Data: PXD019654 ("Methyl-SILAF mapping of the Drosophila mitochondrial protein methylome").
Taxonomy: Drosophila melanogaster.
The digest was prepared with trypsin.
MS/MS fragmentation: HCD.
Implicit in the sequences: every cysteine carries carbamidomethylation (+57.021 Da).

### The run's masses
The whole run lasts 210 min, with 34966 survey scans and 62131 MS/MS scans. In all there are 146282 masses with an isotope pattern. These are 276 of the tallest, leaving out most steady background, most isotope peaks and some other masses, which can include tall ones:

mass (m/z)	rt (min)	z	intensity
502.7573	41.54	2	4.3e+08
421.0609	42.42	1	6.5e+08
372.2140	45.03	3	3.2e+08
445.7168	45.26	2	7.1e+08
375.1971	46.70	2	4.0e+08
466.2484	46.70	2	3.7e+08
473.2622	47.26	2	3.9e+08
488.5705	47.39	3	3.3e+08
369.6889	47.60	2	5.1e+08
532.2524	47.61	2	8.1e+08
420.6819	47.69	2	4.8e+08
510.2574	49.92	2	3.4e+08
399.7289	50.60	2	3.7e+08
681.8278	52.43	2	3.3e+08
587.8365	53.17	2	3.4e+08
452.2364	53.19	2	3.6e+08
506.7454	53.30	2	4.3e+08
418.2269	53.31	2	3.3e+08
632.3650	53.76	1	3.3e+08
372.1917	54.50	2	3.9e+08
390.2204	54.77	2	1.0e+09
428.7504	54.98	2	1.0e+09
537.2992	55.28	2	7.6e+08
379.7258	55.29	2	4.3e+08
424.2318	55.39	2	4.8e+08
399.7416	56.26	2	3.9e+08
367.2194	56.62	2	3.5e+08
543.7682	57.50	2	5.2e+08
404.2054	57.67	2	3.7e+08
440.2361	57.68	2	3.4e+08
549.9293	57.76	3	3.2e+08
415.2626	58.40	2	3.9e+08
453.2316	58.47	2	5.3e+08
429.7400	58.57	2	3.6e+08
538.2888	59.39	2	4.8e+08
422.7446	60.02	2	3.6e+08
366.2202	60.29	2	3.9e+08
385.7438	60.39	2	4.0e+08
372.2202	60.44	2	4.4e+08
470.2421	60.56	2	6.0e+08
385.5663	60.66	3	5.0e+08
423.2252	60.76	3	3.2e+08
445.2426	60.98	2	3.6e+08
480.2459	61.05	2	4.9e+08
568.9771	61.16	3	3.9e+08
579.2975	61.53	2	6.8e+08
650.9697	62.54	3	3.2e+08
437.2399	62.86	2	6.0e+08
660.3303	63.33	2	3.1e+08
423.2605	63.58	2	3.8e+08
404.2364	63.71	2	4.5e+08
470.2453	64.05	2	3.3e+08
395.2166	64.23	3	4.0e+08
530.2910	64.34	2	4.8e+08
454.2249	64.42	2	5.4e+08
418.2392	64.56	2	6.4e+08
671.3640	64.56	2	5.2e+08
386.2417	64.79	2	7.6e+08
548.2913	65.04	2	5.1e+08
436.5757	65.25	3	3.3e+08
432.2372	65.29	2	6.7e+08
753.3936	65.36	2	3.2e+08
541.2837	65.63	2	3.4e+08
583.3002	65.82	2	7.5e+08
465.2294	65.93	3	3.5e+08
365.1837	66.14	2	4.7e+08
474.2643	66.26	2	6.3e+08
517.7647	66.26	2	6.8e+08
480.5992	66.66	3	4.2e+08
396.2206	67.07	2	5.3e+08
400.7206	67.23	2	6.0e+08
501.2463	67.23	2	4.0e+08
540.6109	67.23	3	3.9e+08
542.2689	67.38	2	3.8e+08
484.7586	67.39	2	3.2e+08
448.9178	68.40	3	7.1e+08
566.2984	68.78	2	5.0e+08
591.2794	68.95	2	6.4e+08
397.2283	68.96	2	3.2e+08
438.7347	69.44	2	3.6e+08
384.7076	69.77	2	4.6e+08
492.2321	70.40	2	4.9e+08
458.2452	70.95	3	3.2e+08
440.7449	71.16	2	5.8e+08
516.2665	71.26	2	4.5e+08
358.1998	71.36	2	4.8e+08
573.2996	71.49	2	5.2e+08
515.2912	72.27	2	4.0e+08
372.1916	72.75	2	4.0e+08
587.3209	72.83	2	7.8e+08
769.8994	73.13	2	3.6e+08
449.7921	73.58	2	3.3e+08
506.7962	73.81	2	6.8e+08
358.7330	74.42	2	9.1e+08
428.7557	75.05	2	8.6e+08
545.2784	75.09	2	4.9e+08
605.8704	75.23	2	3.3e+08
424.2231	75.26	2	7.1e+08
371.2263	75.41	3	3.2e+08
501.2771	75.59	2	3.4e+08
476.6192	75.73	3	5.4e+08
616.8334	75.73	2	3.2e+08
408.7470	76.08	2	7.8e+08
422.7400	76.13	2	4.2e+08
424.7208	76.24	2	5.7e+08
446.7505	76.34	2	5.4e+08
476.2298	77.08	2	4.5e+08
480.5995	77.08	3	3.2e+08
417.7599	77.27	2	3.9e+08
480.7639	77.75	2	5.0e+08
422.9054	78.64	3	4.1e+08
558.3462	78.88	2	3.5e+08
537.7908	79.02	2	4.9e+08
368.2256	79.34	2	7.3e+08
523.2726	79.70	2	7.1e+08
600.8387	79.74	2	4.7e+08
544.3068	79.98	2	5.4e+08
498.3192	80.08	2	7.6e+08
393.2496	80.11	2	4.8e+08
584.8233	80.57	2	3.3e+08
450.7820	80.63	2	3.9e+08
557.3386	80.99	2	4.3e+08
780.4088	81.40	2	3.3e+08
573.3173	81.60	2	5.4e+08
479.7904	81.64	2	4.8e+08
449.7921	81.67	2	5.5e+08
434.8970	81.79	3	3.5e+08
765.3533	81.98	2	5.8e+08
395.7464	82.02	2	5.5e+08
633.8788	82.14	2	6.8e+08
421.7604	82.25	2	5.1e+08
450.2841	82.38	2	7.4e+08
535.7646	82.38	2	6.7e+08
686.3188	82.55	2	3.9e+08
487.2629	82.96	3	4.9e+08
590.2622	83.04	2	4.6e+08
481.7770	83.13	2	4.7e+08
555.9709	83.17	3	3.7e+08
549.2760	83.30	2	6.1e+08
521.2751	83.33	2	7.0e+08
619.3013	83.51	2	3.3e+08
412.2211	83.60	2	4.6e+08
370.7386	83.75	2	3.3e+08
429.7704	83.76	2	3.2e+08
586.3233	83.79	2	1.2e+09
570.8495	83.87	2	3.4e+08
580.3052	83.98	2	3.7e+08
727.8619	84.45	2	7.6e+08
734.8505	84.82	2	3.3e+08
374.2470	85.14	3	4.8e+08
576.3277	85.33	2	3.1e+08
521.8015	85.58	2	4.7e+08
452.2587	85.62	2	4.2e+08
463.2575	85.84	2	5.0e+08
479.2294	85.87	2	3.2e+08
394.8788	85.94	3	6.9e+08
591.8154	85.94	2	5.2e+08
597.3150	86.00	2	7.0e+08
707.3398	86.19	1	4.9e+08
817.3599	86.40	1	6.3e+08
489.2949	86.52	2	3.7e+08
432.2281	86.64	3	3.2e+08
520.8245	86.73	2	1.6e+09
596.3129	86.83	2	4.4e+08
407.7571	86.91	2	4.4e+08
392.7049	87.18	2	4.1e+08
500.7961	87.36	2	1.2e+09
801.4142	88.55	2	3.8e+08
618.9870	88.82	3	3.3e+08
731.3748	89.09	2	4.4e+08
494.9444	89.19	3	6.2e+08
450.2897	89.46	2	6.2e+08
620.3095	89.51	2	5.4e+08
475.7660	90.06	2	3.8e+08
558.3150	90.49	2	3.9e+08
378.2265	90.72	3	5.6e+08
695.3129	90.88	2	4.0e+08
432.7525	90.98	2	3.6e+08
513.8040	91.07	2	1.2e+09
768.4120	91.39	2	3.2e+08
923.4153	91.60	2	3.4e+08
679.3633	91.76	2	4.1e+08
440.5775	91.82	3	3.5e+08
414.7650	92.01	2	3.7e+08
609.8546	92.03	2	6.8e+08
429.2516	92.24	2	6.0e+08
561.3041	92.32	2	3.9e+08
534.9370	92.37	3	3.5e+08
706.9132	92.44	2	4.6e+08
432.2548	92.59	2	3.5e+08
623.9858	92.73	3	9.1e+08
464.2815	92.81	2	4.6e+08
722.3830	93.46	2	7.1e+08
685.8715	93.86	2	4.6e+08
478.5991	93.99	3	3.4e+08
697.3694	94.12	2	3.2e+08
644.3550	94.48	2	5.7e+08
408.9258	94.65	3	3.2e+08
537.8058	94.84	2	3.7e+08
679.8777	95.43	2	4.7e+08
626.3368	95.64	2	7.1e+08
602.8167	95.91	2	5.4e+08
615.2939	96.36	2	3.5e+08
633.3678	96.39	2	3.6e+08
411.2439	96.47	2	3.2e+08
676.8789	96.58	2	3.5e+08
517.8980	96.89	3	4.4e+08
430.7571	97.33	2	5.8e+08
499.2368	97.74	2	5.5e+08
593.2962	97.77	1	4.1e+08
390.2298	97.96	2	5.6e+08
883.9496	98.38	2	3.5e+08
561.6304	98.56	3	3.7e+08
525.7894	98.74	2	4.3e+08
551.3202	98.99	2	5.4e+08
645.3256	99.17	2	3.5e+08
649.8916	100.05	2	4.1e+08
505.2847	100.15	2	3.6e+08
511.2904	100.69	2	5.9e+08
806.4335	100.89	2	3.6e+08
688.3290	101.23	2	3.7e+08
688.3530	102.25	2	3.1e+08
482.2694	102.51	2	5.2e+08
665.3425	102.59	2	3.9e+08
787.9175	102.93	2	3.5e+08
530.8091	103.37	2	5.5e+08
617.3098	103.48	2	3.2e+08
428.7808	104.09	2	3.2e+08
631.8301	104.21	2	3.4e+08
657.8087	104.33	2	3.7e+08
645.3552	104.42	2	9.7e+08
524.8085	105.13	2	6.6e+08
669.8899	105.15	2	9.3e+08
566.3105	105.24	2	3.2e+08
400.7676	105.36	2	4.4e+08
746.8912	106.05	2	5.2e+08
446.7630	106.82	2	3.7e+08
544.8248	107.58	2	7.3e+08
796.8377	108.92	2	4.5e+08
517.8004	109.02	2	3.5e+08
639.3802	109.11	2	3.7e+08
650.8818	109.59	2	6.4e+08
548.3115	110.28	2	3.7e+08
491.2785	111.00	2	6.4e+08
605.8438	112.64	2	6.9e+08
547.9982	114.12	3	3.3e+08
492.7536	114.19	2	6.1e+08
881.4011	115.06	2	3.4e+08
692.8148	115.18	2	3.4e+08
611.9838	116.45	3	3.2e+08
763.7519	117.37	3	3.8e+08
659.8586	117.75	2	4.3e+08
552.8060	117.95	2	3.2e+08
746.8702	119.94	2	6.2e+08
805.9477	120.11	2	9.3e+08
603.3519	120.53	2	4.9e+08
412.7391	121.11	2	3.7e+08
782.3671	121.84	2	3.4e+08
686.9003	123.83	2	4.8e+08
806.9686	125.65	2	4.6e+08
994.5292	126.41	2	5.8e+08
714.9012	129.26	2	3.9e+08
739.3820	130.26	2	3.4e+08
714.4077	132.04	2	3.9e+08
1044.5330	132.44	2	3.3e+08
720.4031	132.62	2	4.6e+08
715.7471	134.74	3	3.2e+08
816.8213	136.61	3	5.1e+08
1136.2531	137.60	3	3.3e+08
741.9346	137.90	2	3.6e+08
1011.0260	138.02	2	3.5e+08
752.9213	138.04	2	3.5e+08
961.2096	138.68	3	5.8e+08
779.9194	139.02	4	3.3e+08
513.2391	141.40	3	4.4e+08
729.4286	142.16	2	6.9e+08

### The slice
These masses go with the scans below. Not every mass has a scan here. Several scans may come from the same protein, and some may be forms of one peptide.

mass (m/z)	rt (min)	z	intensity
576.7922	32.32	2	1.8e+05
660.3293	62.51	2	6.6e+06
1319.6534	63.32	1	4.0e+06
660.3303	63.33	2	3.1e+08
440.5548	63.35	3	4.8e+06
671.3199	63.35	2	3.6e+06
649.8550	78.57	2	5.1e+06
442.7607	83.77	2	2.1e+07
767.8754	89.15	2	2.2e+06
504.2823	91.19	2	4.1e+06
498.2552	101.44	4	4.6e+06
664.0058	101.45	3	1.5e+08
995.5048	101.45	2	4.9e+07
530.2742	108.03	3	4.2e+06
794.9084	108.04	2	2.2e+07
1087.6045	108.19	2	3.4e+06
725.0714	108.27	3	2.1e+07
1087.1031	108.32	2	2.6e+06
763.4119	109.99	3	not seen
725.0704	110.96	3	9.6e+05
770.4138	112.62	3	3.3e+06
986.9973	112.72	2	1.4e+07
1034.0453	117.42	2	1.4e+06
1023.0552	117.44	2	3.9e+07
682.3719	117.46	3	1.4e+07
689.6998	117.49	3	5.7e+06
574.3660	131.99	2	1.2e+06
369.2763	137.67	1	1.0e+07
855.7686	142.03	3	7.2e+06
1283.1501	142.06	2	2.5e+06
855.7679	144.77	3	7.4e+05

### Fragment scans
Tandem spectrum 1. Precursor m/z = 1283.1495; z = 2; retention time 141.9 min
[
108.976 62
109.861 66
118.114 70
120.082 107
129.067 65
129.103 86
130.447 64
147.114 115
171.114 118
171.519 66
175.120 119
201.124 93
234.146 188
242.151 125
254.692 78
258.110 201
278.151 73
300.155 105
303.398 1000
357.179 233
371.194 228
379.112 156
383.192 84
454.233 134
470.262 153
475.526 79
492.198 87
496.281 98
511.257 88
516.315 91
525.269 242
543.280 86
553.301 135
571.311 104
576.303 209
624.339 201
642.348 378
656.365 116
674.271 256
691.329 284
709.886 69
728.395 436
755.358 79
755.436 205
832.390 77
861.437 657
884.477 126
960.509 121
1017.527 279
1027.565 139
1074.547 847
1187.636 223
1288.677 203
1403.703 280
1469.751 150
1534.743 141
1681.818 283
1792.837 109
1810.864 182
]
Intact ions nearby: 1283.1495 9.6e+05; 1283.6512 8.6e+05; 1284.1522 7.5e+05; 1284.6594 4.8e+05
Assignments:
- y1 +K, 147.114
- y2 +S, 234.146
- y5 +NEV, 576.303
- y6 +D, 691.329
- y8 +GI, 861.437
- y9 +V, 960.509
- y10 +G, 1017.527
- y11 +G, 1074.547
- y12 +I, 1187.636
- y13 +T, 1288.677
- y14 +D, 1403.703
- y15 +M, 1534.743
- y16 +F, 1681.818
- y17 +E, 1810.864
- b2 +LG, 171.114
- b3 +A, 242.151
- b4 +E, 371.194
- b5 +V, 470.262
- b6 +T, 571.311
- b7 +A, 642.348
- b8 +I, 755.436
- b9 +E, 884.477
- y1-18, 129.103
- y17-18, 1792.837
- b6-18, 553.301
- b7-18, 624.339
- internal GA, 129.067
- internal VT, 201.124
- internal GAE, 258.110
- internal AEV, 300.155
- internal GAEV, 357.179
- F immonium, 120.082
Proposed peptide: LGAEVTAIEFMDTIGGVGIDNEVSK
Estimated probability: 99%
Protein: Dihydrolipoyl dehydrogenase (Dld, Q9VVL7)

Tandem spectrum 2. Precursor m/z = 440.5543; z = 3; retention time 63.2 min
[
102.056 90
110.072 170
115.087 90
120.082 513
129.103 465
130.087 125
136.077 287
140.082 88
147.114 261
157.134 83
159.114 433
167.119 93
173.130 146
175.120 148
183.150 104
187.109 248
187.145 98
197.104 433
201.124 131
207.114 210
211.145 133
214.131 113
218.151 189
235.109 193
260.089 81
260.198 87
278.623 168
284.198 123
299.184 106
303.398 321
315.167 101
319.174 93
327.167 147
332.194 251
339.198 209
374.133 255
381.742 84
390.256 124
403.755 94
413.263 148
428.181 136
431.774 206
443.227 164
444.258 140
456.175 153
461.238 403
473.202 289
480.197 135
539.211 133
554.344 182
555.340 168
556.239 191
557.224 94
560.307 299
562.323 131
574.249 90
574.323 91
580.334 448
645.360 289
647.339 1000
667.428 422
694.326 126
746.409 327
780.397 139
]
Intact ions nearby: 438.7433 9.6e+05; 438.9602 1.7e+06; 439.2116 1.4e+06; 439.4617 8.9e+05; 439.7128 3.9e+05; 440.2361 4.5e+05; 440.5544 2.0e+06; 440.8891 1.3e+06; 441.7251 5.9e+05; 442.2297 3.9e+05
Assignments:
- y1 +K, 147.114
- y2 +A, 218.151
- y3 +N, 332.194
- y4 +E, 461.238
- y5 +V, 560.307
- y6 +S, 647.339
- y7 +V, 746.409
- b3 +SGD, 260.089
- b4 +N, 374.133
- b5 +V, 473.202
- b6 +T, 574.249
- y1-18, 129.103
- y1-17, 130.087
- y2-17, 201.124
- y3-17, 315.167
- y4-18, 443.227
- b5-17, 456.175
- b6-18, 556.239
- b6-17, 557.224
- E immonium, 102.056
Proposed peptide: SGDNVTVSVENAK
Estimated probability: 99%
Protein: Dihydrolipoyl dehydrogenase (Dld, Q9VVL7)

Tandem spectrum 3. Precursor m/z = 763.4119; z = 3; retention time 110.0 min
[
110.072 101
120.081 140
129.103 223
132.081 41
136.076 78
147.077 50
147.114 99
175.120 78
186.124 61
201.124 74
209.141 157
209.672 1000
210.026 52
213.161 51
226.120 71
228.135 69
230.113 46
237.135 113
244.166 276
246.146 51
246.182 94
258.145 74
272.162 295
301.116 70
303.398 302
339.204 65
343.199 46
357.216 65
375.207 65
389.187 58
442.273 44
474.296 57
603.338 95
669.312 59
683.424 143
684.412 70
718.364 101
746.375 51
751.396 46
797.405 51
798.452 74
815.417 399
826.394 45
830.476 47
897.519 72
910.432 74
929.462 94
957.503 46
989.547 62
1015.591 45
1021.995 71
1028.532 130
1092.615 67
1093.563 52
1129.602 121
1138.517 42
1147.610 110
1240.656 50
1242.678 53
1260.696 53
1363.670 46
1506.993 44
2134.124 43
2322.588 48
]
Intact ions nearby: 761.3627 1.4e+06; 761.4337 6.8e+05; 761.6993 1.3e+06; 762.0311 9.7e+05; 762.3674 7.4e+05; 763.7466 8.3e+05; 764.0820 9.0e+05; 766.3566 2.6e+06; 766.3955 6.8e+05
Assignments:
- y1 +K, 147.114
- y2 +V, 246.182
- y4 +VE, 474.296
- y5 +E, 603.338
- y6 +N[Deamidated], 718.364
- y7 +P, 815.417
- y8 +N, 929.462
- y9 +V, 1028.532
- y11 +TI, 1242.678
- b6, 684.412
- b9 +TGF, 989.547
- b11 +GT, 1147.610
- b12 +I, 1260.696
- b18(2+), 957.503
- y1-18, 129.103
- y3-18, 357.216
- y7-18, 797.405
- b2-17, 226.120
- b11-18, 1129.602
- internal LTG, 272.162
- internal TQL, 343.199
- internal PN[Deamidated]EVEV, 669.312
- F immonium, 120.081
Proposed peptide: NKVTQLTGFGTIVNPN[Deamidated]EVEVK
Estimated probability: 99%
Protein: Dihydrolipoyl dehydrogenase (Dld, Q9VVL7)

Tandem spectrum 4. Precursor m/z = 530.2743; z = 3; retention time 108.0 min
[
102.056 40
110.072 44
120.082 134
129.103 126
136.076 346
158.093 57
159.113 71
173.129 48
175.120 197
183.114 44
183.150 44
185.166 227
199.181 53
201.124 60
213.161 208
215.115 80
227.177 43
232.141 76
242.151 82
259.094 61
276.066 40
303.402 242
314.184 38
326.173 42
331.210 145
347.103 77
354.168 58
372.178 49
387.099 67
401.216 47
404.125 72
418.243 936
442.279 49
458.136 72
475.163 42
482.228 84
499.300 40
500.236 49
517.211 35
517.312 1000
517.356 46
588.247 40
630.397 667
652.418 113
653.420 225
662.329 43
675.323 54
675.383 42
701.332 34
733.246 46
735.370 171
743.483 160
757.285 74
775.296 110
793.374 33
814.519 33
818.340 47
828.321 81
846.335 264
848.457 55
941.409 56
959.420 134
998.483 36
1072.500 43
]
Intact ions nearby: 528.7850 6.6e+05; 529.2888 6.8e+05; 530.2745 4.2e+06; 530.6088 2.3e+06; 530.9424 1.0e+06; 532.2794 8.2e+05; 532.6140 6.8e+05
Assignments:
- y1 +R, 175.120
- y2 +G, 232.141
- y3 +V, 331.210
- y4 +S, 418.243
- y5 +V, 517.312
- y6 +L, 630.397
- y7 +L, 743.483
- y8 +A, 814.519
- b2 +EE, 259.094
- b3 +I, 372.178
- b4 +Q, 500.236
- b6 +CD, 775.296
- b7 +A, 846.335
- b8 +L, 959.420
- b9 +L, 1072.500
- y1-17, 158.093
- y2-17, 215.115
- y3-17, 314.184
- y4-17, 401.216
- y5-18, 499.300
- b3-18, 354.168
- b4-18, 482.228
- b6-18, 757.285
- b7-18, 828.321
- b8-18, 941.409
- a1, 102.056
- a7, 818.340
- internal LV-28, 185.166
- internal LL-28, 199.181
- internal LV, 213.161
- internal LL, 227.177
- internal IQ, 242.151
- internal CD, 276.066
- internal CDA, 347.103
- internal QCD, 404.125
- internal QCDA, 475.163
- internal IQCD, 517.211
Proposed peptide: EEIQCDALLVSVGR
Estimated probability: 99%
Protein: Dihydrolipoyl dehydrogenase (Dld, Q9VVL7)

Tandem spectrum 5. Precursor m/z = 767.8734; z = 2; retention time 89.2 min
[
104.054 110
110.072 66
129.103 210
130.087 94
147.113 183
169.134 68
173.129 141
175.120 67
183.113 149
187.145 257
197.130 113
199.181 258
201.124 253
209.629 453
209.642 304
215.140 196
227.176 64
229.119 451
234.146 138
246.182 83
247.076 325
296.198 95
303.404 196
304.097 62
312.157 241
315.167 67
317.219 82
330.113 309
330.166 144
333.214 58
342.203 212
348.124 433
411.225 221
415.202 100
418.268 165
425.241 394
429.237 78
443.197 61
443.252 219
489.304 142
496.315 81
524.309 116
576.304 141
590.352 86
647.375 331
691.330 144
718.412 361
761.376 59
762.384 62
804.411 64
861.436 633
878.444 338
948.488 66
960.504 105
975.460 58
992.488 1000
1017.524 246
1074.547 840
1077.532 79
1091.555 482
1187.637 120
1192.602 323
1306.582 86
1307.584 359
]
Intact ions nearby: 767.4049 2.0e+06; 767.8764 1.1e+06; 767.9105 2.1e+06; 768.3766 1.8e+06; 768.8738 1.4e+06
Compared with scan 1, the neutral mass is about 1030.55 Da lighter. Recurring here: scan 1's y2, y5, y6, y8, y9, y10, y11 and y12.
Assignments:
- y1 +K, 147.113
- y2 +S, 234.146
- y3 +V, 333.214
- y5 +NE, 576.304
- y6 +D, 691.330
- y7 +I, 804.411
- y8 +G, 861.436
- y9 +V, 960.504
- y10 +G, 1017.524
- y11 +G, 1074.547
- y12 +I, 1187.637
- b2 +MD, 247.076
- b3 +T, 348.124
- y1-18, 129.103
- y1-17, 130.087
- b3-18, 330.113
- b4-18, 443.197
- internal DTI-18, 312.157
- internal DTI, 330.166
- M immonium, 104.054
Proposed peptide: MDTIGGVGIDNEVSK
Estimated probability: 90%
Protein: Dihydrolipoyl dehydrogenase (Dld, Q9VVL7)

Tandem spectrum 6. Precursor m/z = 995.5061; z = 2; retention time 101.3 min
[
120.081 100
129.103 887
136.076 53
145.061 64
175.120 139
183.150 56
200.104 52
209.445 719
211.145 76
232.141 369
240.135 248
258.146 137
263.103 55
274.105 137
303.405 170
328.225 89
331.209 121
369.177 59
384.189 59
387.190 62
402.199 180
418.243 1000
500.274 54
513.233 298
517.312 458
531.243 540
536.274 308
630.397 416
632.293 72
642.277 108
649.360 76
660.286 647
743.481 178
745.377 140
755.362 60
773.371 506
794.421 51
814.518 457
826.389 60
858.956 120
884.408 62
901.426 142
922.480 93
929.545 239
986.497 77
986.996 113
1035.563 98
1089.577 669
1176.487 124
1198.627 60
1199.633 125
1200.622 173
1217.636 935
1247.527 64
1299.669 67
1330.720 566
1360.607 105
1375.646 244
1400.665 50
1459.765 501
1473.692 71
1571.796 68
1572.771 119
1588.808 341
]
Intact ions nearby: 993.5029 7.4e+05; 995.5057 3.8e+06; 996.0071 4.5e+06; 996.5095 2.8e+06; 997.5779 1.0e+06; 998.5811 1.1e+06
Compared with scan 4, this peptide measures about 401.20 Da heavier. Shared peaks include that scan's y1, y2, y3, y4, y5, y6, y7 and y8. Shifted by that mass: scan 4's b2 to 660.286 (b6 here), b3 to 773.371 (b7 here), b4 to 901.426 (b8 here), b6 to 1176.487 (b10 here), b7 to 1247.527 (b11 here).
Assignments:
- y1 +R, 175.120
- y2 +G, 232.141
- y3 +V, 331.209
- y4 +S, 418.243
- y5 +V, 517.312
- y6 +L, 630.397
- y7 +L, 743.481
- y8 +A, 814.518
- y9 +D, 929.545
- y10 +C, 1089.577
- y11 +Q, 1217.636
- y12 +I, 1330.720
- y13 +E, 1459.765
- y14 +E, 1588.808
- y15(2+) +K, 858.956
- b2 +SG, 145.061
- b3 +E, 274.105
- b4 +K, 402.199
- b5 +E, 531.243
- b6 +E, 660.286
- b7 +I, 773.371
- b8 +Q, 901.426
- b10 +CD, 1176.487
- b11 +A, 1247.527
- b12 +L, 1360.607
- b13 +L, 1473.692
- b14 +V, 1572.771
- y11-18, 1199.633
- b4-18, 384.189
- b5-18, 513.233
- b6-18, 642.277
- b7-18, 755.362
- b8-17, 884.408
- a6, 632.293
- a7, 745.377
- parent-18(2+), 986.497
- parent-17(2+), 986.996
- internal EK-18, 240.135
- internal EK, 258.146
- internal EKE-18, 369.177
- internal EKE, 387.190
- internal KEEI, 500.274
Proposed peptide: SGEKEEIQCDALLVSVGR
Estimated probability: 99%
Protein: Dihydrolipoyl dehydrogenase (Dld, Q9VVL7)

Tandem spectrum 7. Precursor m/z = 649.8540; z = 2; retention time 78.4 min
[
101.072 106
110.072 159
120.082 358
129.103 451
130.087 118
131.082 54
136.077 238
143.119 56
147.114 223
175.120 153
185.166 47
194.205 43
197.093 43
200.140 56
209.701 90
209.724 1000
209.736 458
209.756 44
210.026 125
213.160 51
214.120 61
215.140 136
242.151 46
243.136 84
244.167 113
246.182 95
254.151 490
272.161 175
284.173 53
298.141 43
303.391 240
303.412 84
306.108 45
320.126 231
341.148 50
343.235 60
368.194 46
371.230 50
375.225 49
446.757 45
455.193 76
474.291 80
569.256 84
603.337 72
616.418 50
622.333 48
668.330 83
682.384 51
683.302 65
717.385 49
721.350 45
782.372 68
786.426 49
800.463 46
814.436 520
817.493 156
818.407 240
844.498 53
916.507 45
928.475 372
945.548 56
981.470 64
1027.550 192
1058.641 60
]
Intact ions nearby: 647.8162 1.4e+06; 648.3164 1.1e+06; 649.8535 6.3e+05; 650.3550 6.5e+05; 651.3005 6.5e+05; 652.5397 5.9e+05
Relative to scan 3, the neutral mass is about 989.52 Da lighter. The peaks in common include scan 3's y1, y2, y4 and y5.
Assignments:
- y1 +K, 147.114
- y2 +V, 246.182
- y3 +E, 375.225
- y4 +V, 474.291
- y5 +E, 603.337
- y6 +N, 717.385
- y7 +P, 814.436
- y8 +N, 928.475
- y9 +V, 1027.550
- b3 +GTI, 272.161
- b4 +V, 371.230
- y1-18, 129.103
- y1-17, 130.087
- b3-18, 254.151
- a2, 131.082
- a3, 244.167
- a4, 343.235
- internal PNE, 341.148
- internal NPNE, 455.193
- internal PNEVE, 569.256
- internal PNEVEV, 668.330
Proposed peptide: GTIVNPNEVEVK
Estimated probability: 99%
Protein: Dihydrolipoyl dehydrogenase (Dld, Q9VVL7)

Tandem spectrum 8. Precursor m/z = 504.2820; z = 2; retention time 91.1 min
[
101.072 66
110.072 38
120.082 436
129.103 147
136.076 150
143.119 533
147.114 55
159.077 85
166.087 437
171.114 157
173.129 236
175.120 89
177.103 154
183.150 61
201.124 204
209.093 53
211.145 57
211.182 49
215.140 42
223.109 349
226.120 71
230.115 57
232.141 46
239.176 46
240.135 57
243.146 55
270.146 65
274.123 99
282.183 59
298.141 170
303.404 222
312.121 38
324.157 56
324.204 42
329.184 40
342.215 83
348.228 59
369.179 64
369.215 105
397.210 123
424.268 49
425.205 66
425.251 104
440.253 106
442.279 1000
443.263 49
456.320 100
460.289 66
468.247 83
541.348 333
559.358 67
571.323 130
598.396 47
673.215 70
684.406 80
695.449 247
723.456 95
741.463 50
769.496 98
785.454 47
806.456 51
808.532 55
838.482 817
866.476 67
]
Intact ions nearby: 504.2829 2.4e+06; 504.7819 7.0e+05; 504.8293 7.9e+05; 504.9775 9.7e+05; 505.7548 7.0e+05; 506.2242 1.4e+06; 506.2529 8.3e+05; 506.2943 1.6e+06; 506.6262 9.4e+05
Assignments:
- y1 +F, 166.087
- y2 +G, 223.109
- y3 +T, 324.157
- b2 +NK, 243.146
- b3 +V, 342.215
- b4 +T, 443.263
- b5 +Q, 571.323
- b6 +L, 684.406
- b7 +T, 785.454
- b2-17, 226.120
- b3-18, 324.204
- b4-18, 425.251
- internal VTQ, 329.184
- Q immonium, 101.072
- F immonium, 120.082
Proposed peptide: NKVTQLTGF
Estimated probability: 99%
Protein: Dihydrolipoyl dehydrogenase (Dld, Q9VVL7)

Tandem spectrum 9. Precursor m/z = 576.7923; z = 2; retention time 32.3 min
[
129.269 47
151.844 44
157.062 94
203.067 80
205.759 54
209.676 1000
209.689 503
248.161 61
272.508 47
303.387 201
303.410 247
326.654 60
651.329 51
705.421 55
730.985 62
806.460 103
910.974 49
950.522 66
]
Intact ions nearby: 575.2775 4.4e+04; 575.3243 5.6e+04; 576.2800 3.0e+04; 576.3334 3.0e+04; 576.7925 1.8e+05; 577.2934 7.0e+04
Assignments:
- y2 +TK, 248.161
- y6, 705.421
- y7 +T, 806.460
- y9 +GS, 950.522
- b2 +SD, 203.067
Proposed peptide: SDGSTETVKTK
Estimated probability: 85%
Protein: Dihydrolipoyl dehydrogenase (Dld, Q9VVL7)

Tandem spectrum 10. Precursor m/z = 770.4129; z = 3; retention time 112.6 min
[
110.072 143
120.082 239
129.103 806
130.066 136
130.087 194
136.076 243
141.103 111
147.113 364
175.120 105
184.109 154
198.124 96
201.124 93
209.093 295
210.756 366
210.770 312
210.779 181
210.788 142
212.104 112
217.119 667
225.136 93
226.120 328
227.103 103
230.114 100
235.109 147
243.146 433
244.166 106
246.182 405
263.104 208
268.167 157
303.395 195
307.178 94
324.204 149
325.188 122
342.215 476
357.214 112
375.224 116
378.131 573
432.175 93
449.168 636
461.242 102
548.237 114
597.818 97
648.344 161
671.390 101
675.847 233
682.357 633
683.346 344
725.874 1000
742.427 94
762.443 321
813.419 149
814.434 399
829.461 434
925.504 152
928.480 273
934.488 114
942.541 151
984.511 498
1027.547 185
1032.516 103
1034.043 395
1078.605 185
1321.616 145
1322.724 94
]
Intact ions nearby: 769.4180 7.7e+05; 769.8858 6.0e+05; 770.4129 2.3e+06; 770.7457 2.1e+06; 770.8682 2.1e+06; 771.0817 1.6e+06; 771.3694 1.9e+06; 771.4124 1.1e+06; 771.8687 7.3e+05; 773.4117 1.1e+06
Assignments: no ion series assigned
Proposed peptide: unassigned

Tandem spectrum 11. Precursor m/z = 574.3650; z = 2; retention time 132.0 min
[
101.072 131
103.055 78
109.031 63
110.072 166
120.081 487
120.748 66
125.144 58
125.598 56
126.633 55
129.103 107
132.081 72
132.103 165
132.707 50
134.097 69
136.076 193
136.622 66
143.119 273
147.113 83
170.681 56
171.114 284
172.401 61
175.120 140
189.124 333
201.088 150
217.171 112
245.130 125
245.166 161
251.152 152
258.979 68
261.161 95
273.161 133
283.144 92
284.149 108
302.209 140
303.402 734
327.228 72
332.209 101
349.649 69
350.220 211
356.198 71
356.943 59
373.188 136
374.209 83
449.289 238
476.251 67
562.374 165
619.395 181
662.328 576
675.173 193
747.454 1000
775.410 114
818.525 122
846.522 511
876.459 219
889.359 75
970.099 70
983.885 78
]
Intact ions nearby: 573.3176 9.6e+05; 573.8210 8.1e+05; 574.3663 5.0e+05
Assignments:
- y1 +L, 132.103
- y2 +G, 189.124
- y3 +I, 302.209
- b2 +HL, 251.152
- b3 +V, 350.220
- b4 +V, 449.289
- b5 +I, 562.374
- b6 +G, 619.395
- b8 +AG, 747.454
- b9 +V, 846.522
- y2-18, 171.114
- b3-18, 332.209
- a9, 818.525
- H immonium, 110.072
Proposed peptide: HLVVIGAGVIGL
Estimated probability: 99%
Protein: Dihydrolipoyl dehydrogenase (Dld, Q9VVL7)

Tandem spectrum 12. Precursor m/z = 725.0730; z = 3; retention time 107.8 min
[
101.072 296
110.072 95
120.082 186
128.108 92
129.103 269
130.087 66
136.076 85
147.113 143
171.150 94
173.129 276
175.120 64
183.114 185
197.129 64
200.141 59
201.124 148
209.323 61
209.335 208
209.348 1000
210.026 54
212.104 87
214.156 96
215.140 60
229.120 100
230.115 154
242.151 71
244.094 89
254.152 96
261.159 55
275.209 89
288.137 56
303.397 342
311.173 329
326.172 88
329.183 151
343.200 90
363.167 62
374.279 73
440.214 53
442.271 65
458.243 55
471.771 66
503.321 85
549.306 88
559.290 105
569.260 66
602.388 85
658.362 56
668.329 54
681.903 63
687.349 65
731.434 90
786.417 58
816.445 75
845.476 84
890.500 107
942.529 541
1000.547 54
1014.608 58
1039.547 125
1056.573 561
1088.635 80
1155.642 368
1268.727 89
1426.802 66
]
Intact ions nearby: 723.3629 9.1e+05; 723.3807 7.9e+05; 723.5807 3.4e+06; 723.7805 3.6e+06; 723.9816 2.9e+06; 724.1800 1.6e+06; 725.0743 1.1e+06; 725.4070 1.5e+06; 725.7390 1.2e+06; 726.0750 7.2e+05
Assignments:
- y1 +K, 147.113
- y2 +K, 275.209
- y3 +V, 374.279
- y4 +E, 503.321
- y5 +V, 602.388
- y6 +E, 731.434
- y7 +N, 845.476
- y8 +P, 942.529
- y8(2+), 471.771
- y9 +N, 1056.573
- y10 +V, 1155.642
- y11 +I, 1268.727
- y13 +GT, 1426.802
- y18(3+), 658.362
- b2 +VT, 201.124
- b3 +Q, 329.183
- b4 +L, 442.271
- y1-18, 129.103
- y1-17, 130.087
- y9-17, 1039.547
- b2-18, 183.114
- b3-18, 311.173
- b8-18, 786.417
- b10-18, 1000.547
- a2, 173.129
- internal LT-18, 197.129
- internal NP, 212.104
- internal QL-28, 214.156
- internal LT, 215.140
- internal EV, 229.120
- internal TQ, 230.115
- internal QL, 242.151
- internal NE, 244.094
- internal TQL, 343.200
- internal TGFG, 363.167
- internal PNEV, 440.214
- internal PNEVE, 569.260
- internal PNEVEV, 668.329
- Q immonium, 101.072
- F immonium, 120.082
Proposed peptide: VTQLTGFGTIVNPNEVEVKK
Estimated probability: 99%
Protein: Dihydrolipoyl dehydrogenase (Dld, Q9VVL7)

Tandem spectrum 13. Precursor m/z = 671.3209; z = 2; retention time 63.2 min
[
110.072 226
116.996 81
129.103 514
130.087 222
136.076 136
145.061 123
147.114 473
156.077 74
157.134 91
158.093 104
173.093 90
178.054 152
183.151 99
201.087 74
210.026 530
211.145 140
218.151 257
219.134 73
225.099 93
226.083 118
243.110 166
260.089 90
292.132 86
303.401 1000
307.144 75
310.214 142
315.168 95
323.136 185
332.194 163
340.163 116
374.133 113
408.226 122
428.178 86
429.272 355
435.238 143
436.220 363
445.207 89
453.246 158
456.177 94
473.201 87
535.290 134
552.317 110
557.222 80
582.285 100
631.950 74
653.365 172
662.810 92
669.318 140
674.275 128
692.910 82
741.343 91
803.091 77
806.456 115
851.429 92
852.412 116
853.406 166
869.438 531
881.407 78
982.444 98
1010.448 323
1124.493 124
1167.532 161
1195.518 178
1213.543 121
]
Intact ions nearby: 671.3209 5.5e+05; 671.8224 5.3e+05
Against scan 2, the neutral mass is about 21.99 Da heavier. The peaks in common include that scan's b3, b4, b5, y1, y2 and y3. Moved by the same mass: scan 2's y5 to 582.285, y6 to 669.318.
Assignments:
- y1 +K, 147.114
- y2 +A, 218.151
- y3 +N, 332.194
- y5 +VE[Cation:Na], 582.285
- y6 +S, 669.318
- y8 +TV, 869.438
- b2 +SG, 145.061
- b3 +D, 260.089
- b4 +N, 374.133
- b5 +V, 473.201
- b10, 1010.448
- b11 +N, 1124.493
- b12 +A, 1195.518
- y1-18, 129.103
- y1-17, 130.087
- y3-17, 315.168
- y8-18, 851.429
- y8-17, 852.412
- b5-17, 456.177
- b6-17, 557.222
- a5, 445.207
- a10, 982.444
- a12, 1167.532
- parent-17(2+), 662.810
Proposed peptide: SGDNVTVSVENAK with a sodium ion in place of a proton (+21.982 Da); the site is not settled
Estimated probability: 90%
Protein: Dihydrolipoyl dehydrogenase (Dld, Q9VVL7)

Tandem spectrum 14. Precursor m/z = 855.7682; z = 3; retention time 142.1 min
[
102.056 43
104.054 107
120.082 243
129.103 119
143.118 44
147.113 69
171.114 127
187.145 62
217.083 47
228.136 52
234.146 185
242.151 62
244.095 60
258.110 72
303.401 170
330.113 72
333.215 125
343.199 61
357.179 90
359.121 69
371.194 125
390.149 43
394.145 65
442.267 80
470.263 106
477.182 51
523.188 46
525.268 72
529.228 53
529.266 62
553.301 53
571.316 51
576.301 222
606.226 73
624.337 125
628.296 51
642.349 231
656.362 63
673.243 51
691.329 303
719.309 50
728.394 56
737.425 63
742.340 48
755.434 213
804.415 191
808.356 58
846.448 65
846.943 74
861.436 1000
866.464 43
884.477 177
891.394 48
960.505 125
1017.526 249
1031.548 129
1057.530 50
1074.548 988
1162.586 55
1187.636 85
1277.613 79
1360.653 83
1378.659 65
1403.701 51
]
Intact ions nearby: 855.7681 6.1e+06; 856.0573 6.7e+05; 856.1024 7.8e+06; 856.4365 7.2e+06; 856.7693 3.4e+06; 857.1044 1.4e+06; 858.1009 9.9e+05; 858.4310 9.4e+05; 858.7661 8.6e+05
The same neutral mass as scan 1, at another charge and at about the same time. Shared peaks include that scan's y5, y6, y8, y9, y10, y11, y12 and y14.
Assignments:
- y1 +K, 147.113
- y2 +S, 234.146
- y3 +V, 333.215
- y5 +NE, 576.301
- y6 +D, 691.329
- y7 +I, 804.415
- y8 +G, 861.436
- y9 +V, 960.505
- y10 +G, 1017.526
- y11 +G, 1074.548
- y12 +I, 1187.636
- y14 +DT, 1403.701
- b2 +LG, 171.114
- b3 +A, 242.151
- b4 +E, 371.194
- b5 +V, 470.263
- b6 +T, 571.316
- b7 +A, 642.349
- b8 +I, 755.434
- b9 +E, 884.477
- b10 +F, 1031.548
- b11 +M, 1162.586
- b12 +D, 1277.613
- b13 +T, 1378.659
- y1-18, 129.103
- y11-17, 1057.530
- y11-17(2+), 529.266
- b6-18, 553.301
- b7-18, 624.337
- b8-18, 737.425
- b9-18, 866.464
- b13-18, 1360.653
- a2, 143.118
- a4, 343.199
- a5, 442.267
- internal DT, 217.083
- internal IGG, 228.136
- internal NE, 244.095
- internal GAE, 258.110
- internal GAEV, 357.179
- internal DNE, 359.121
- internal FMD, 394.145
- internal EFMD, 523.188
- E immonium, 102.056
- M immonium, 104.054
- F immonium, 120.082
Proposed peptide: LGAEVTAIEFMDTIGGVGIDNEVSK
Estimated probability: 99%
Protein: Dihydrolipoyl dehydrogenase (Dld, Q9VVL7)

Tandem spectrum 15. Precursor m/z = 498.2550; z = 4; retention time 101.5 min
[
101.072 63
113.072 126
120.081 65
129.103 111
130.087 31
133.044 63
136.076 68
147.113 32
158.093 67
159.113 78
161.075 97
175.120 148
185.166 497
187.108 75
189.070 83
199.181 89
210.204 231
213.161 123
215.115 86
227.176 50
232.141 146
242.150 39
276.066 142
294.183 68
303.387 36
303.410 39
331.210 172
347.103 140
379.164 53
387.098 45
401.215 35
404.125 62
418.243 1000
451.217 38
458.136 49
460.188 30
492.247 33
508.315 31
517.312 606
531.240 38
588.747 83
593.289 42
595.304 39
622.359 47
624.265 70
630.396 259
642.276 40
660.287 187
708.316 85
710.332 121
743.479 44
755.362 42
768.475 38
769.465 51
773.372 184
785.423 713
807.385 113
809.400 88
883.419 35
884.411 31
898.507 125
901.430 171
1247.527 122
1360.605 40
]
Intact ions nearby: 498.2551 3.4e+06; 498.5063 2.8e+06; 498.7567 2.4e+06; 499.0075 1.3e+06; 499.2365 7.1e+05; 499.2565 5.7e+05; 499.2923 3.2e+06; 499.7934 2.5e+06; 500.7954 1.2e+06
Same neutral mass as scan 6, in a different charge state and at about the same time. Shared peaks include that scan's b12, y1, y2, y3, y4, y5, y6 and y7.
Assignments:
- y1 +R, 175.120
- y2 +G, 232.141
- y3 +V, 331.210
- y4 +S, 418.243
- y5 +V, 517.312
- y6 +L, 630.396
- y7 +L, 743.479
- b5, 531.240
- b6 +E, 660.287
- b7 +I, 773.372
- b8 +Q, 901.430
- b8(2+), 451.217
- b10(2+) +CD, 588.747
- b11 +A, 1247.527
- b11(2+), 624.265
- b12 +L, 1360.605
- y1-17, 158.093
- y2-17, 215.115
- y4-17, 401.215
- b6-18, 642.276
- b7-18, 755.362
- b8-18, 883.419
- b8-17, 884.411
- internal VS-28, 159.113
- internal LV-28, 185.166
- internal VS, 187.108
- internal LL-28, 199.181
- internal LV, 213.161
- internal LL, 227.176
- internal IQ, 242.150
- internal CD, 276.066
- internal CDA, 347.103
- internal QCD, 404.125
- internal CDAL, 460.188
- Q immonium, 101.072
- C(cam) immonium, 133.044
Proposed peptide: SGEKEEIQCDALLVSVGR
Estimated probability: 99%
Protein: Dihydrolipoyl dehydrogenase (Dld, Q9VVL7)

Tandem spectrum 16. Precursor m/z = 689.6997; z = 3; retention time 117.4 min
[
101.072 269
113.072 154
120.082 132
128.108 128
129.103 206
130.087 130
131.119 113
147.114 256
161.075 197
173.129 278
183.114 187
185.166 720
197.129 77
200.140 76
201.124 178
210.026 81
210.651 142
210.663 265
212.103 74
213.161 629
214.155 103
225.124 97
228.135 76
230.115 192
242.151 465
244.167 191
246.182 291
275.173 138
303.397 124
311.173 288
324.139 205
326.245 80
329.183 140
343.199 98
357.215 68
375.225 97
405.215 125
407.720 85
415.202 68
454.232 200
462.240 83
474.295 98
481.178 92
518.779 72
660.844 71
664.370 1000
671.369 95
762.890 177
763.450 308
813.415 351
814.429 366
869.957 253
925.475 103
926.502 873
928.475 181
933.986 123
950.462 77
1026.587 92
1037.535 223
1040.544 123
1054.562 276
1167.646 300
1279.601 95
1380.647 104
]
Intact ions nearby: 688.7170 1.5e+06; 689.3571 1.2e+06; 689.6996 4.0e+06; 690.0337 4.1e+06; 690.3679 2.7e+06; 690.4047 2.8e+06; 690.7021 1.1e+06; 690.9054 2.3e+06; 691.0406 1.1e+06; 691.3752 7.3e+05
Assignments: no ion series assigned
Proposed peptide: unidentified

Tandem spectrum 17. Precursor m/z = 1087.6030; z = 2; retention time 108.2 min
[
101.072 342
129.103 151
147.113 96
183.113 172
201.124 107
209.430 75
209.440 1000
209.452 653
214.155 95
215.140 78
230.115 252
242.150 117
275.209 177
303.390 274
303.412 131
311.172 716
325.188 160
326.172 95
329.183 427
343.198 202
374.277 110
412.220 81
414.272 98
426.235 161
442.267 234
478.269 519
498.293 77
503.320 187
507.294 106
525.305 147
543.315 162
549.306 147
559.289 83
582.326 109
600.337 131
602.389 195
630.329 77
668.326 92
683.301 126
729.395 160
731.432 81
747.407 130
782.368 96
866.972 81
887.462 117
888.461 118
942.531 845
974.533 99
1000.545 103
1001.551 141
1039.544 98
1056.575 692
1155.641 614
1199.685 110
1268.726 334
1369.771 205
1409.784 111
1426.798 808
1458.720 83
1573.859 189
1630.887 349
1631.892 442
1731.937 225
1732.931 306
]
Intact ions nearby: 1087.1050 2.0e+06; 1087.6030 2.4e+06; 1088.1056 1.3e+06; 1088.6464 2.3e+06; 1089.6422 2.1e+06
Assignments:
- y1 +K, 147.113
- y2 +K, 275.209
- y3 +V, 374.277
- y4 +E, 503.320
- y5 +V, 602.389
- y6 +E, 731.432
- y8 +PN, 942.531
- y9 +N, 1056.575
- y10 +V, 1155.641
- y11 +I, 1268.726
- y12 +T, 1369.771
- y13 +G, 1426.798
- y14 +F, 1573.859
- y15 +G, 1630.887
- y16 +T, 1731.937
- b2 +VT, 201.124
- b3 +Q, 329.183
- b4 +L, 442.267
- b5 +T, 543.315
- b6 +G, 600.337
- b7 +F, 747.407
- y1-18, 129.103
- y9-17, 1039.544
- b2-18, 183.113
- b3-18, 311.172
- b5-18, 525.305
- b6-18, 582.326
- b7-18, 729.395
- b9-18, 887.462
- b10-18, 1000.545
- a4, 414.272
- internal QL-28, 214.155
- internal LT, 215.140
- internal TQ, 230.115
- internal QL, 242.150
- internal TQL-18, 325.188
- internal TQL, 343.198
- internal PNEVEV, 668.326
- Q immonium, 101.072
- b9-18 iso1, 888.461
- b10-18 iso1, 1001.551
- y15 iso1, 1631.892
- y16 iso1, 1732.931
Proposed peptide: VTQLTGFGTIVNPNEVEVKK selected as M+1
Estimated probability: 99%
Protein: Dihydrolipoyl dehydrogenase (Dld, Q9VVL7)

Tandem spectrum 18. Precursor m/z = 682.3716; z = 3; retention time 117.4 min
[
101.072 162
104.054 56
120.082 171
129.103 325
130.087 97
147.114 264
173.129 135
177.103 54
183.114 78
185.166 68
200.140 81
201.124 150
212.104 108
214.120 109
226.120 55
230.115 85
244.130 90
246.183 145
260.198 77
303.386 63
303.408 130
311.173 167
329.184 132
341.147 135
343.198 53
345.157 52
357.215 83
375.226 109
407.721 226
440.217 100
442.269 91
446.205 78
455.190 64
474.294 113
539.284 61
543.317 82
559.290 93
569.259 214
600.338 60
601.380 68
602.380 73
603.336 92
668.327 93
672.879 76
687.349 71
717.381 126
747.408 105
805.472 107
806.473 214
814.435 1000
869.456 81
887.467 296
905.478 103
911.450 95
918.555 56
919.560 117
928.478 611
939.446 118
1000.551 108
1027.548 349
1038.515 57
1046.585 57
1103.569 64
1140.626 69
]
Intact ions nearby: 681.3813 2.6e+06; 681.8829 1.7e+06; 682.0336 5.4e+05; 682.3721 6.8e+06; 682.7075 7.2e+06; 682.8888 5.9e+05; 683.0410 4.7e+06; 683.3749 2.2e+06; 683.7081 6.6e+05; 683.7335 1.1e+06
Compared with scan 12, the neutral mass is about 128.10 Da lighter. Recurring here: scan 12's b2, b3, b4 and y1. Shifted by that mass: scan 12's y4 to 375.226 (y3 here), y5 to 474.294 (y4 here), y6 to 603.336 (y5 here), y7 to 717.381 (y6 here), y8 to 814.435 (y7 here).
Assignments:
- y1 +K, 147.114
- y2 +V, 246.183
- y3 +E, 375.226
- y4 +V, 474.294
- y5 +E, 603.336
- y6 +N, 717.381
- y7 +P, 814.435
- y7(2+), 407.721
- y8 +N, 928.478
- y9 +V, 1027.548
- y10 +I, 1140.626
- b2 +VT, 201.124
- b3 +Q, 329.184
- b4 +L, 442.269
- b5 +T, 543.317
- b6 +G, 600.338
- b7 +F, 747.408
- b9 +GT, 905.478
- y1-18, 129.103
- y1-17, 130.087
- y3-18, 357.215
- y8-17, 911.450
- b2-18, 183.114
- b3-18, 311.173
- b9-18, 887.467
- b10-18, 1000.551
- a2, 173.129
- internal NP, 212.104
- internal VN, 214.120
- internal TQ, 230.115
- internal PNE, 341.147
- internal TQL, 343.198
- internal PNEV, 440.217
- internal NPNE, 455.190
- internal PNEVE, 569.259
- internal PNEVEV, 668.327
- Q immonium, 101.072
- F immonium, 120.082
Proposed peptide: VTQLTGFGTIVNPNEVEVK
Estimated probability: 99%
Protein: Dihydrolipoyl dehydrogenase (Dld, Q9VVL7)

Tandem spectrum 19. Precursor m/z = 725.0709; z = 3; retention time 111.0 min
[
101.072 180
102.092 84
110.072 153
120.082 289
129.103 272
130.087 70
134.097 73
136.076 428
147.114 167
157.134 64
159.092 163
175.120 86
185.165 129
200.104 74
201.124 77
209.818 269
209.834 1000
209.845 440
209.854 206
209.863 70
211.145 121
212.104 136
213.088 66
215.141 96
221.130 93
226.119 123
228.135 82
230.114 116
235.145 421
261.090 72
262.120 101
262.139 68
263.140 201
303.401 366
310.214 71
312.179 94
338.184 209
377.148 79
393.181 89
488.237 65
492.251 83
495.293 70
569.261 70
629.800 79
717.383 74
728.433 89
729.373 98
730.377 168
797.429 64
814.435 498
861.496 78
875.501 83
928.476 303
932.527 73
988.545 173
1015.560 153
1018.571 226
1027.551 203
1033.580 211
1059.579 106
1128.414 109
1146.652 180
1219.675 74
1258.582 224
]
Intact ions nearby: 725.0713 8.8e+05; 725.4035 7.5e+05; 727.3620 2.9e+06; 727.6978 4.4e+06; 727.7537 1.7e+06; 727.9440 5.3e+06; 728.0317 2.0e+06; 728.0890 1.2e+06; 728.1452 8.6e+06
Compared with scan 18, the neutral mass is about 128.10 Da heavier. The peaks in common include that scan's y1, y6, y7, y8 and y9. Moved by the same mass: that scan's b6 to 728.433 (b7 here), b7 to 875.501 (b8 here), b9 to 1033.580 (b10 here).
Assignments:
- y1 +K, 147.114
- y6, 717.383
- y7 +P, 814.435
- y8 +N, 928.476
- y9 +V, 1027.551
- b7, 728.433
- b8 +F, 875.501
- b9 +G, 932.527
- b10 +T, 1033.580
- b11 +I, 1146.652
- y1-18, 129.103
- y1-17, 130.087
- b2-17, 211.145
- b10-18, 1015.560
- internal GFG, 262.120
- internal PNEVE, 569.261
- Q immonium, 101.072
- F immonium, 120.082
Proposed peptide: KVTQLTGFGTIVNPNEVEVK
Estimated probability: 90%
Protein: Dihydrolipoyl dehydrogenase (Dld, Q9VVL7)

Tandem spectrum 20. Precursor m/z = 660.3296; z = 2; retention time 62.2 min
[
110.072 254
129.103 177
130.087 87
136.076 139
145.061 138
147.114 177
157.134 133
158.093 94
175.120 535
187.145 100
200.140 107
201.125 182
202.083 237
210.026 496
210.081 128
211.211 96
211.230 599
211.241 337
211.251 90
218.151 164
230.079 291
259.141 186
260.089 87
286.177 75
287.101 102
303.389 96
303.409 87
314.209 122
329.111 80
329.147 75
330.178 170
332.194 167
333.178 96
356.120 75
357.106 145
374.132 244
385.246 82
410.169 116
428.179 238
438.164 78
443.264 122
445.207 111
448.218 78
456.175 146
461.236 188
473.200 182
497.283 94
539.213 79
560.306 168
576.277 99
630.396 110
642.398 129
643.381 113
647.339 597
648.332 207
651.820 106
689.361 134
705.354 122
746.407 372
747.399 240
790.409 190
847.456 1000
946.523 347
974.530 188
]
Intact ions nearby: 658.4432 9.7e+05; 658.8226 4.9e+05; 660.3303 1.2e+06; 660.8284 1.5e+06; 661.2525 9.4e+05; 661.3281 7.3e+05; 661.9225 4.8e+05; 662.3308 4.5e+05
Same neutral mass as scan 2, at another charge. The peaks in common include scan 2's b5, y1, y2, y3, y4, y5, y6 and y7.
Assignments:
- y1 +K, 147.114
- y2 +A, 218.151
- y3 +N, 332.194
- y4 +E, 461.236
- y5 +V, 560.306
- y6 +S, 647.339
- y7 +V, 746.407
- y8 +T, 847.456
- y9 +V, 946.523
- b2 +SG, 145.061
- b3 +D, 260.089
- b4 +N, 374.132
- b5 +V, 473.200
- y1-18, 129.103
- y1-17, 130.087
- y2-18, 200.140
- y2-17, 201.125
- b4-18, 356.120
- b4-17, 357.106
- b5-17, 456.175
- a5, 445.207
- parent-17(2+), 651.820
- internal VSV, 286.177
- internal GDN, 287.101
- internal DNV, 329.147
Proposed peptide: SGDNVTVSVENAK
Estimated probability: 99%
Protein: Dihydrolipoyl dehydrogenase (Dld, Q9VVL7)

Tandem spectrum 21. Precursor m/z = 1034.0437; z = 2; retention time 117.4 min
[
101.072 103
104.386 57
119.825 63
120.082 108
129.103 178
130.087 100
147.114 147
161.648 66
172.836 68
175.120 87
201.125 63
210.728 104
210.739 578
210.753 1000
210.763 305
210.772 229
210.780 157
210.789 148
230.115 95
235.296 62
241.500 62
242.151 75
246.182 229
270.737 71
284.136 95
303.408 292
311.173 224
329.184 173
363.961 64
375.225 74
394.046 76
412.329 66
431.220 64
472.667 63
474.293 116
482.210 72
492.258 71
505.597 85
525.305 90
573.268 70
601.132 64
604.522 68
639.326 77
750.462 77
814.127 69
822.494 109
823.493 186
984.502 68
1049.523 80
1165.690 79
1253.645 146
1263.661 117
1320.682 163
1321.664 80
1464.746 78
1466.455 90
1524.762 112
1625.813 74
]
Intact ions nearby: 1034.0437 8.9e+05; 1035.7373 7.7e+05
Assignments: no ion series assigned
Proposed peptide: unidentified

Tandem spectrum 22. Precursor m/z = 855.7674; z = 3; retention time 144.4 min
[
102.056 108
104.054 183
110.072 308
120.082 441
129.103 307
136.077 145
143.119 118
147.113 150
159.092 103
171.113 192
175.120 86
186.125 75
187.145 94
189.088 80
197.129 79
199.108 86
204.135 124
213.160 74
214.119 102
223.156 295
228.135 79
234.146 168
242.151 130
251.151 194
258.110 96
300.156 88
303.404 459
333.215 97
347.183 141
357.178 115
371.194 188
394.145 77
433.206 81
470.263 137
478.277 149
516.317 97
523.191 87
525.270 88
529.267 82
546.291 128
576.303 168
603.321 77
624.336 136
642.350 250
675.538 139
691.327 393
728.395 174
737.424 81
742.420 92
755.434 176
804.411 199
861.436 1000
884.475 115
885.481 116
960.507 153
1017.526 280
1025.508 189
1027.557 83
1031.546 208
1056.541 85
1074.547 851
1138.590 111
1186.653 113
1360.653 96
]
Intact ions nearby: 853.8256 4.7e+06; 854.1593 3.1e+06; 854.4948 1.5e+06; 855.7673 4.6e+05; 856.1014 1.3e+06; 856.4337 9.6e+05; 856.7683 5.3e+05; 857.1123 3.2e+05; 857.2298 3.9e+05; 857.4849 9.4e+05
The same precursor as scan 14, but 2 min later. The peaks in common include scan 14's y3, y5, y6, y7, y8, y9, y10 and y11.
Assignments:
- y1 +K, 147.113
- y2 +S, 234.146
- y3 +V, 333.215
- y5 +NE, 576.303
- y6 +D, 691.327
- y7 +I, 804.411
- y8 +G, 861.436
- y9 +V, 960.507
- y10 +G, 1017.526
- y11 +G, 1074.547
- b2 +LG, 171.113
- b3 +A, 242.151
- b4 +E, 371.194
- b5 +V, 470.263
- b7 +TA, 642.350
- b8 +I, 755.434
- b9 +E, 884.475
- b10 +F, 1031.546
- y1-18, 129.103
- y11-18, 1056.541
- y11-17(2+), 529.267
- b7-18, 624.336
- b8-18, 737.424
- b13-18, 1360.653
- a2, 143.119
- internal GGV, 214.119
- internal IGG, 228.135
- internal GAE, 258.110
- internal AEV, 300.156
- internal GAEV, 357.178
- internal FMD, 394.145
- internal EFMD, 523.191
- E immonium, 102.056
- M immonium, 104.054
- F immonium, 120.082
- b9 iso1, 885.481
Proposed peptide: LGAEVTAIEFMDTIGGVGIDNEVSK
Estimated probability: 99%
Protein: Dihydrolipoyl dehydrogenase (Dld, Q9VVL7)

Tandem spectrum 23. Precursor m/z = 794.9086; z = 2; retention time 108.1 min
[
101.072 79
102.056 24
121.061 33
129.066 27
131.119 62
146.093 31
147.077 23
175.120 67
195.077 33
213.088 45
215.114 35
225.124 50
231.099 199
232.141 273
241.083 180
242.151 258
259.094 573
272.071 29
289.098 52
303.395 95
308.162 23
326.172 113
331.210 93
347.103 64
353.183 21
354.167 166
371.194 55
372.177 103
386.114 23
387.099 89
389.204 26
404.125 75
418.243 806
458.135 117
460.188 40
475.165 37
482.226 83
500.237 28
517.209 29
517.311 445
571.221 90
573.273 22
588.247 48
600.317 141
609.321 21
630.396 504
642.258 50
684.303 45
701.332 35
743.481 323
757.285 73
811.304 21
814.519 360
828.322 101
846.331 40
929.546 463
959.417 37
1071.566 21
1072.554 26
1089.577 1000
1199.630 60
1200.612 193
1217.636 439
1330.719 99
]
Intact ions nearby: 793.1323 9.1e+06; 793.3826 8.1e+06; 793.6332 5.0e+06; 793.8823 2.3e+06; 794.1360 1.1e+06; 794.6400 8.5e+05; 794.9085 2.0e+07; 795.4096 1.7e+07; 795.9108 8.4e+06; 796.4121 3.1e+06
Same neutral mass as scan 4, at another charge and at about the same time. Recurring here: scan 4's y1, y2, y3, y4, y5, y6, y7 and y8.
Assignments:
- y1 +R, 175.120
- y2 +G, 232.141
- y3 +V, 331.210
- y4 +S, 418.243
- y5 +V, 517.311
- y6 +L, 630.396
- y7 +L, 743.481
- y8 +A, 814.519
- y9 +D, 929.546
- y10 +C, 1089.577
- y11 +Q, 1217.636
- y11(2+), 609.321
- y12 +I, 1330.719
- b2 +EE, 259.094
- b3 +I, 372.177
- b4 +Q, 500.237
- b7 +CDA, 846.331
- b8 +L, 959.417
- y2-17, 215.114
- y10-18, 1071.566
- y10-17, 1072.554
- y11-18, 1199.630
- y11-17, 1200.612
- y11-18(2+), 600.317
- b2-18, 241.083
- b3-18, 354.167
- b4-18, 482.226
- b5-18, 642.258
- b6-18, 757.285
- b7-18, 828.322
- a1, 102.056
- a2, 231.099
- internal IQ, 242.151
- internal QC, 289.098
- internal CDA, 347.103
- internal EIQ-18, 353.183
- internal EIQ, 371.194
- internal QCD, 404.125
- internal CDAL, 460.188
- internal QCDA, 475.165
- internal IQCD, 517.209
- Q immonium, 101.072
Proposed peptide: EEIQCDALLVSVGR
Estimated probability: 99%
Protein: Dihydrolipoyl dehydrogenase (Dld, Q9VVL7)

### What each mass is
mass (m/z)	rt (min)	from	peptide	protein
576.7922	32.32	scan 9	SDGSTETVKTK	Dld
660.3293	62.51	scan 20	SGDNVTVSVENAK	Dld
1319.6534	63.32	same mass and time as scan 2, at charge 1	SGDNVTVSVENAK	Dld
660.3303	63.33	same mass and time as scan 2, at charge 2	SGDNVTVSVENAK	Dld
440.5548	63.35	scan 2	SGDNVTVSVENAK	Dld
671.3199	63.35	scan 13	SGDNVTVSVENAK with a sodium ion in place of a proton (+21.982 Da) (unlocalised)	Dld
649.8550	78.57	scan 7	GTIVNPNEVEVK	Dld
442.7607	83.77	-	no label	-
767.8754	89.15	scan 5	MDTIGGVGIDNEVSK	Dld
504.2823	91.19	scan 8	NKVTQLTGF	Dld
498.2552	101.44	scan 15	SGEKEEIQCDALLVSVGR	Dld
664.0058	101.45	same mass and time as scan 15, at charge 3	SGEKEEIQCDALLVSVGR	Dld
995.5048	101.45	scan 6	SGEKEEIQCDALLVSVGR	Dld
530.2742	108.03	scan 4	EEIQCDALLVSVGR	Dld
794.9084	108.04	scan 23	EEIQCDALLVSVGR	Dld
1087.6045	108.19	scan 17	VTQLTGFGTIVNPNEVEVKK selected as M+1	Dld
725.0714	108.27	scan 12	VTQLTGFGTIVNPNEVEVKK	Dld
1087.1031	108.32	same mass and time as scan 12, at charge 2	VTQLTGFGTIVNPNEVEVKK	Dld
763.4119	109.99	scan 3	NKVTQLTGFGTIVNPN[Deamidated]EVEVK	Dld
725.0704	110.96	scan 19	KVTQLTGFGTIVNPNEVEVK	Dld
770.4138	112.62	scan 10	no label	-
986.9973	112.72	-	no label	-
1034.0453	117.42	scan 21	no label	-
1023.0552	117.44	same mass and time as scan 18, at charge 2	VTQLTGFGTIVNPNEVEVK	Dld
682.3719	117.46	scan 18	VTQLTGFGTIVNPNEVEVK	Dld
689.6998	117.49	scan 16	no label	-
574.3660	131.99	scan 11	HLVVIGAGVIGL	Dld
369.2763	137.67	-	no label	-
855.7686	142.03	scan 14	LGAEVTAIEFMDTIGGVGIDNEVSK	Dld
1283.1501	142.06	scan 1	LGAEVTAIEFMDTIGGVGIDNEVSK	Dld
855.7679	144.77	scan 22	LGAEVTAIEFMDTIGGVGIDNEVSK	Dld

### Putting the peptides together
- Scans 1, 2, 3, 4, 5, 6, 7, 8, 9, 11, 12, 13, 14, 15, 17, 18, 19, 20, 22 and 23: 13 peptides of Dihydrolipoyl dehydrogenase (Dld, Q9VVL7). These scans cover residues 141-173, 211-222, 231-255 and 280-310 of its 504 residues.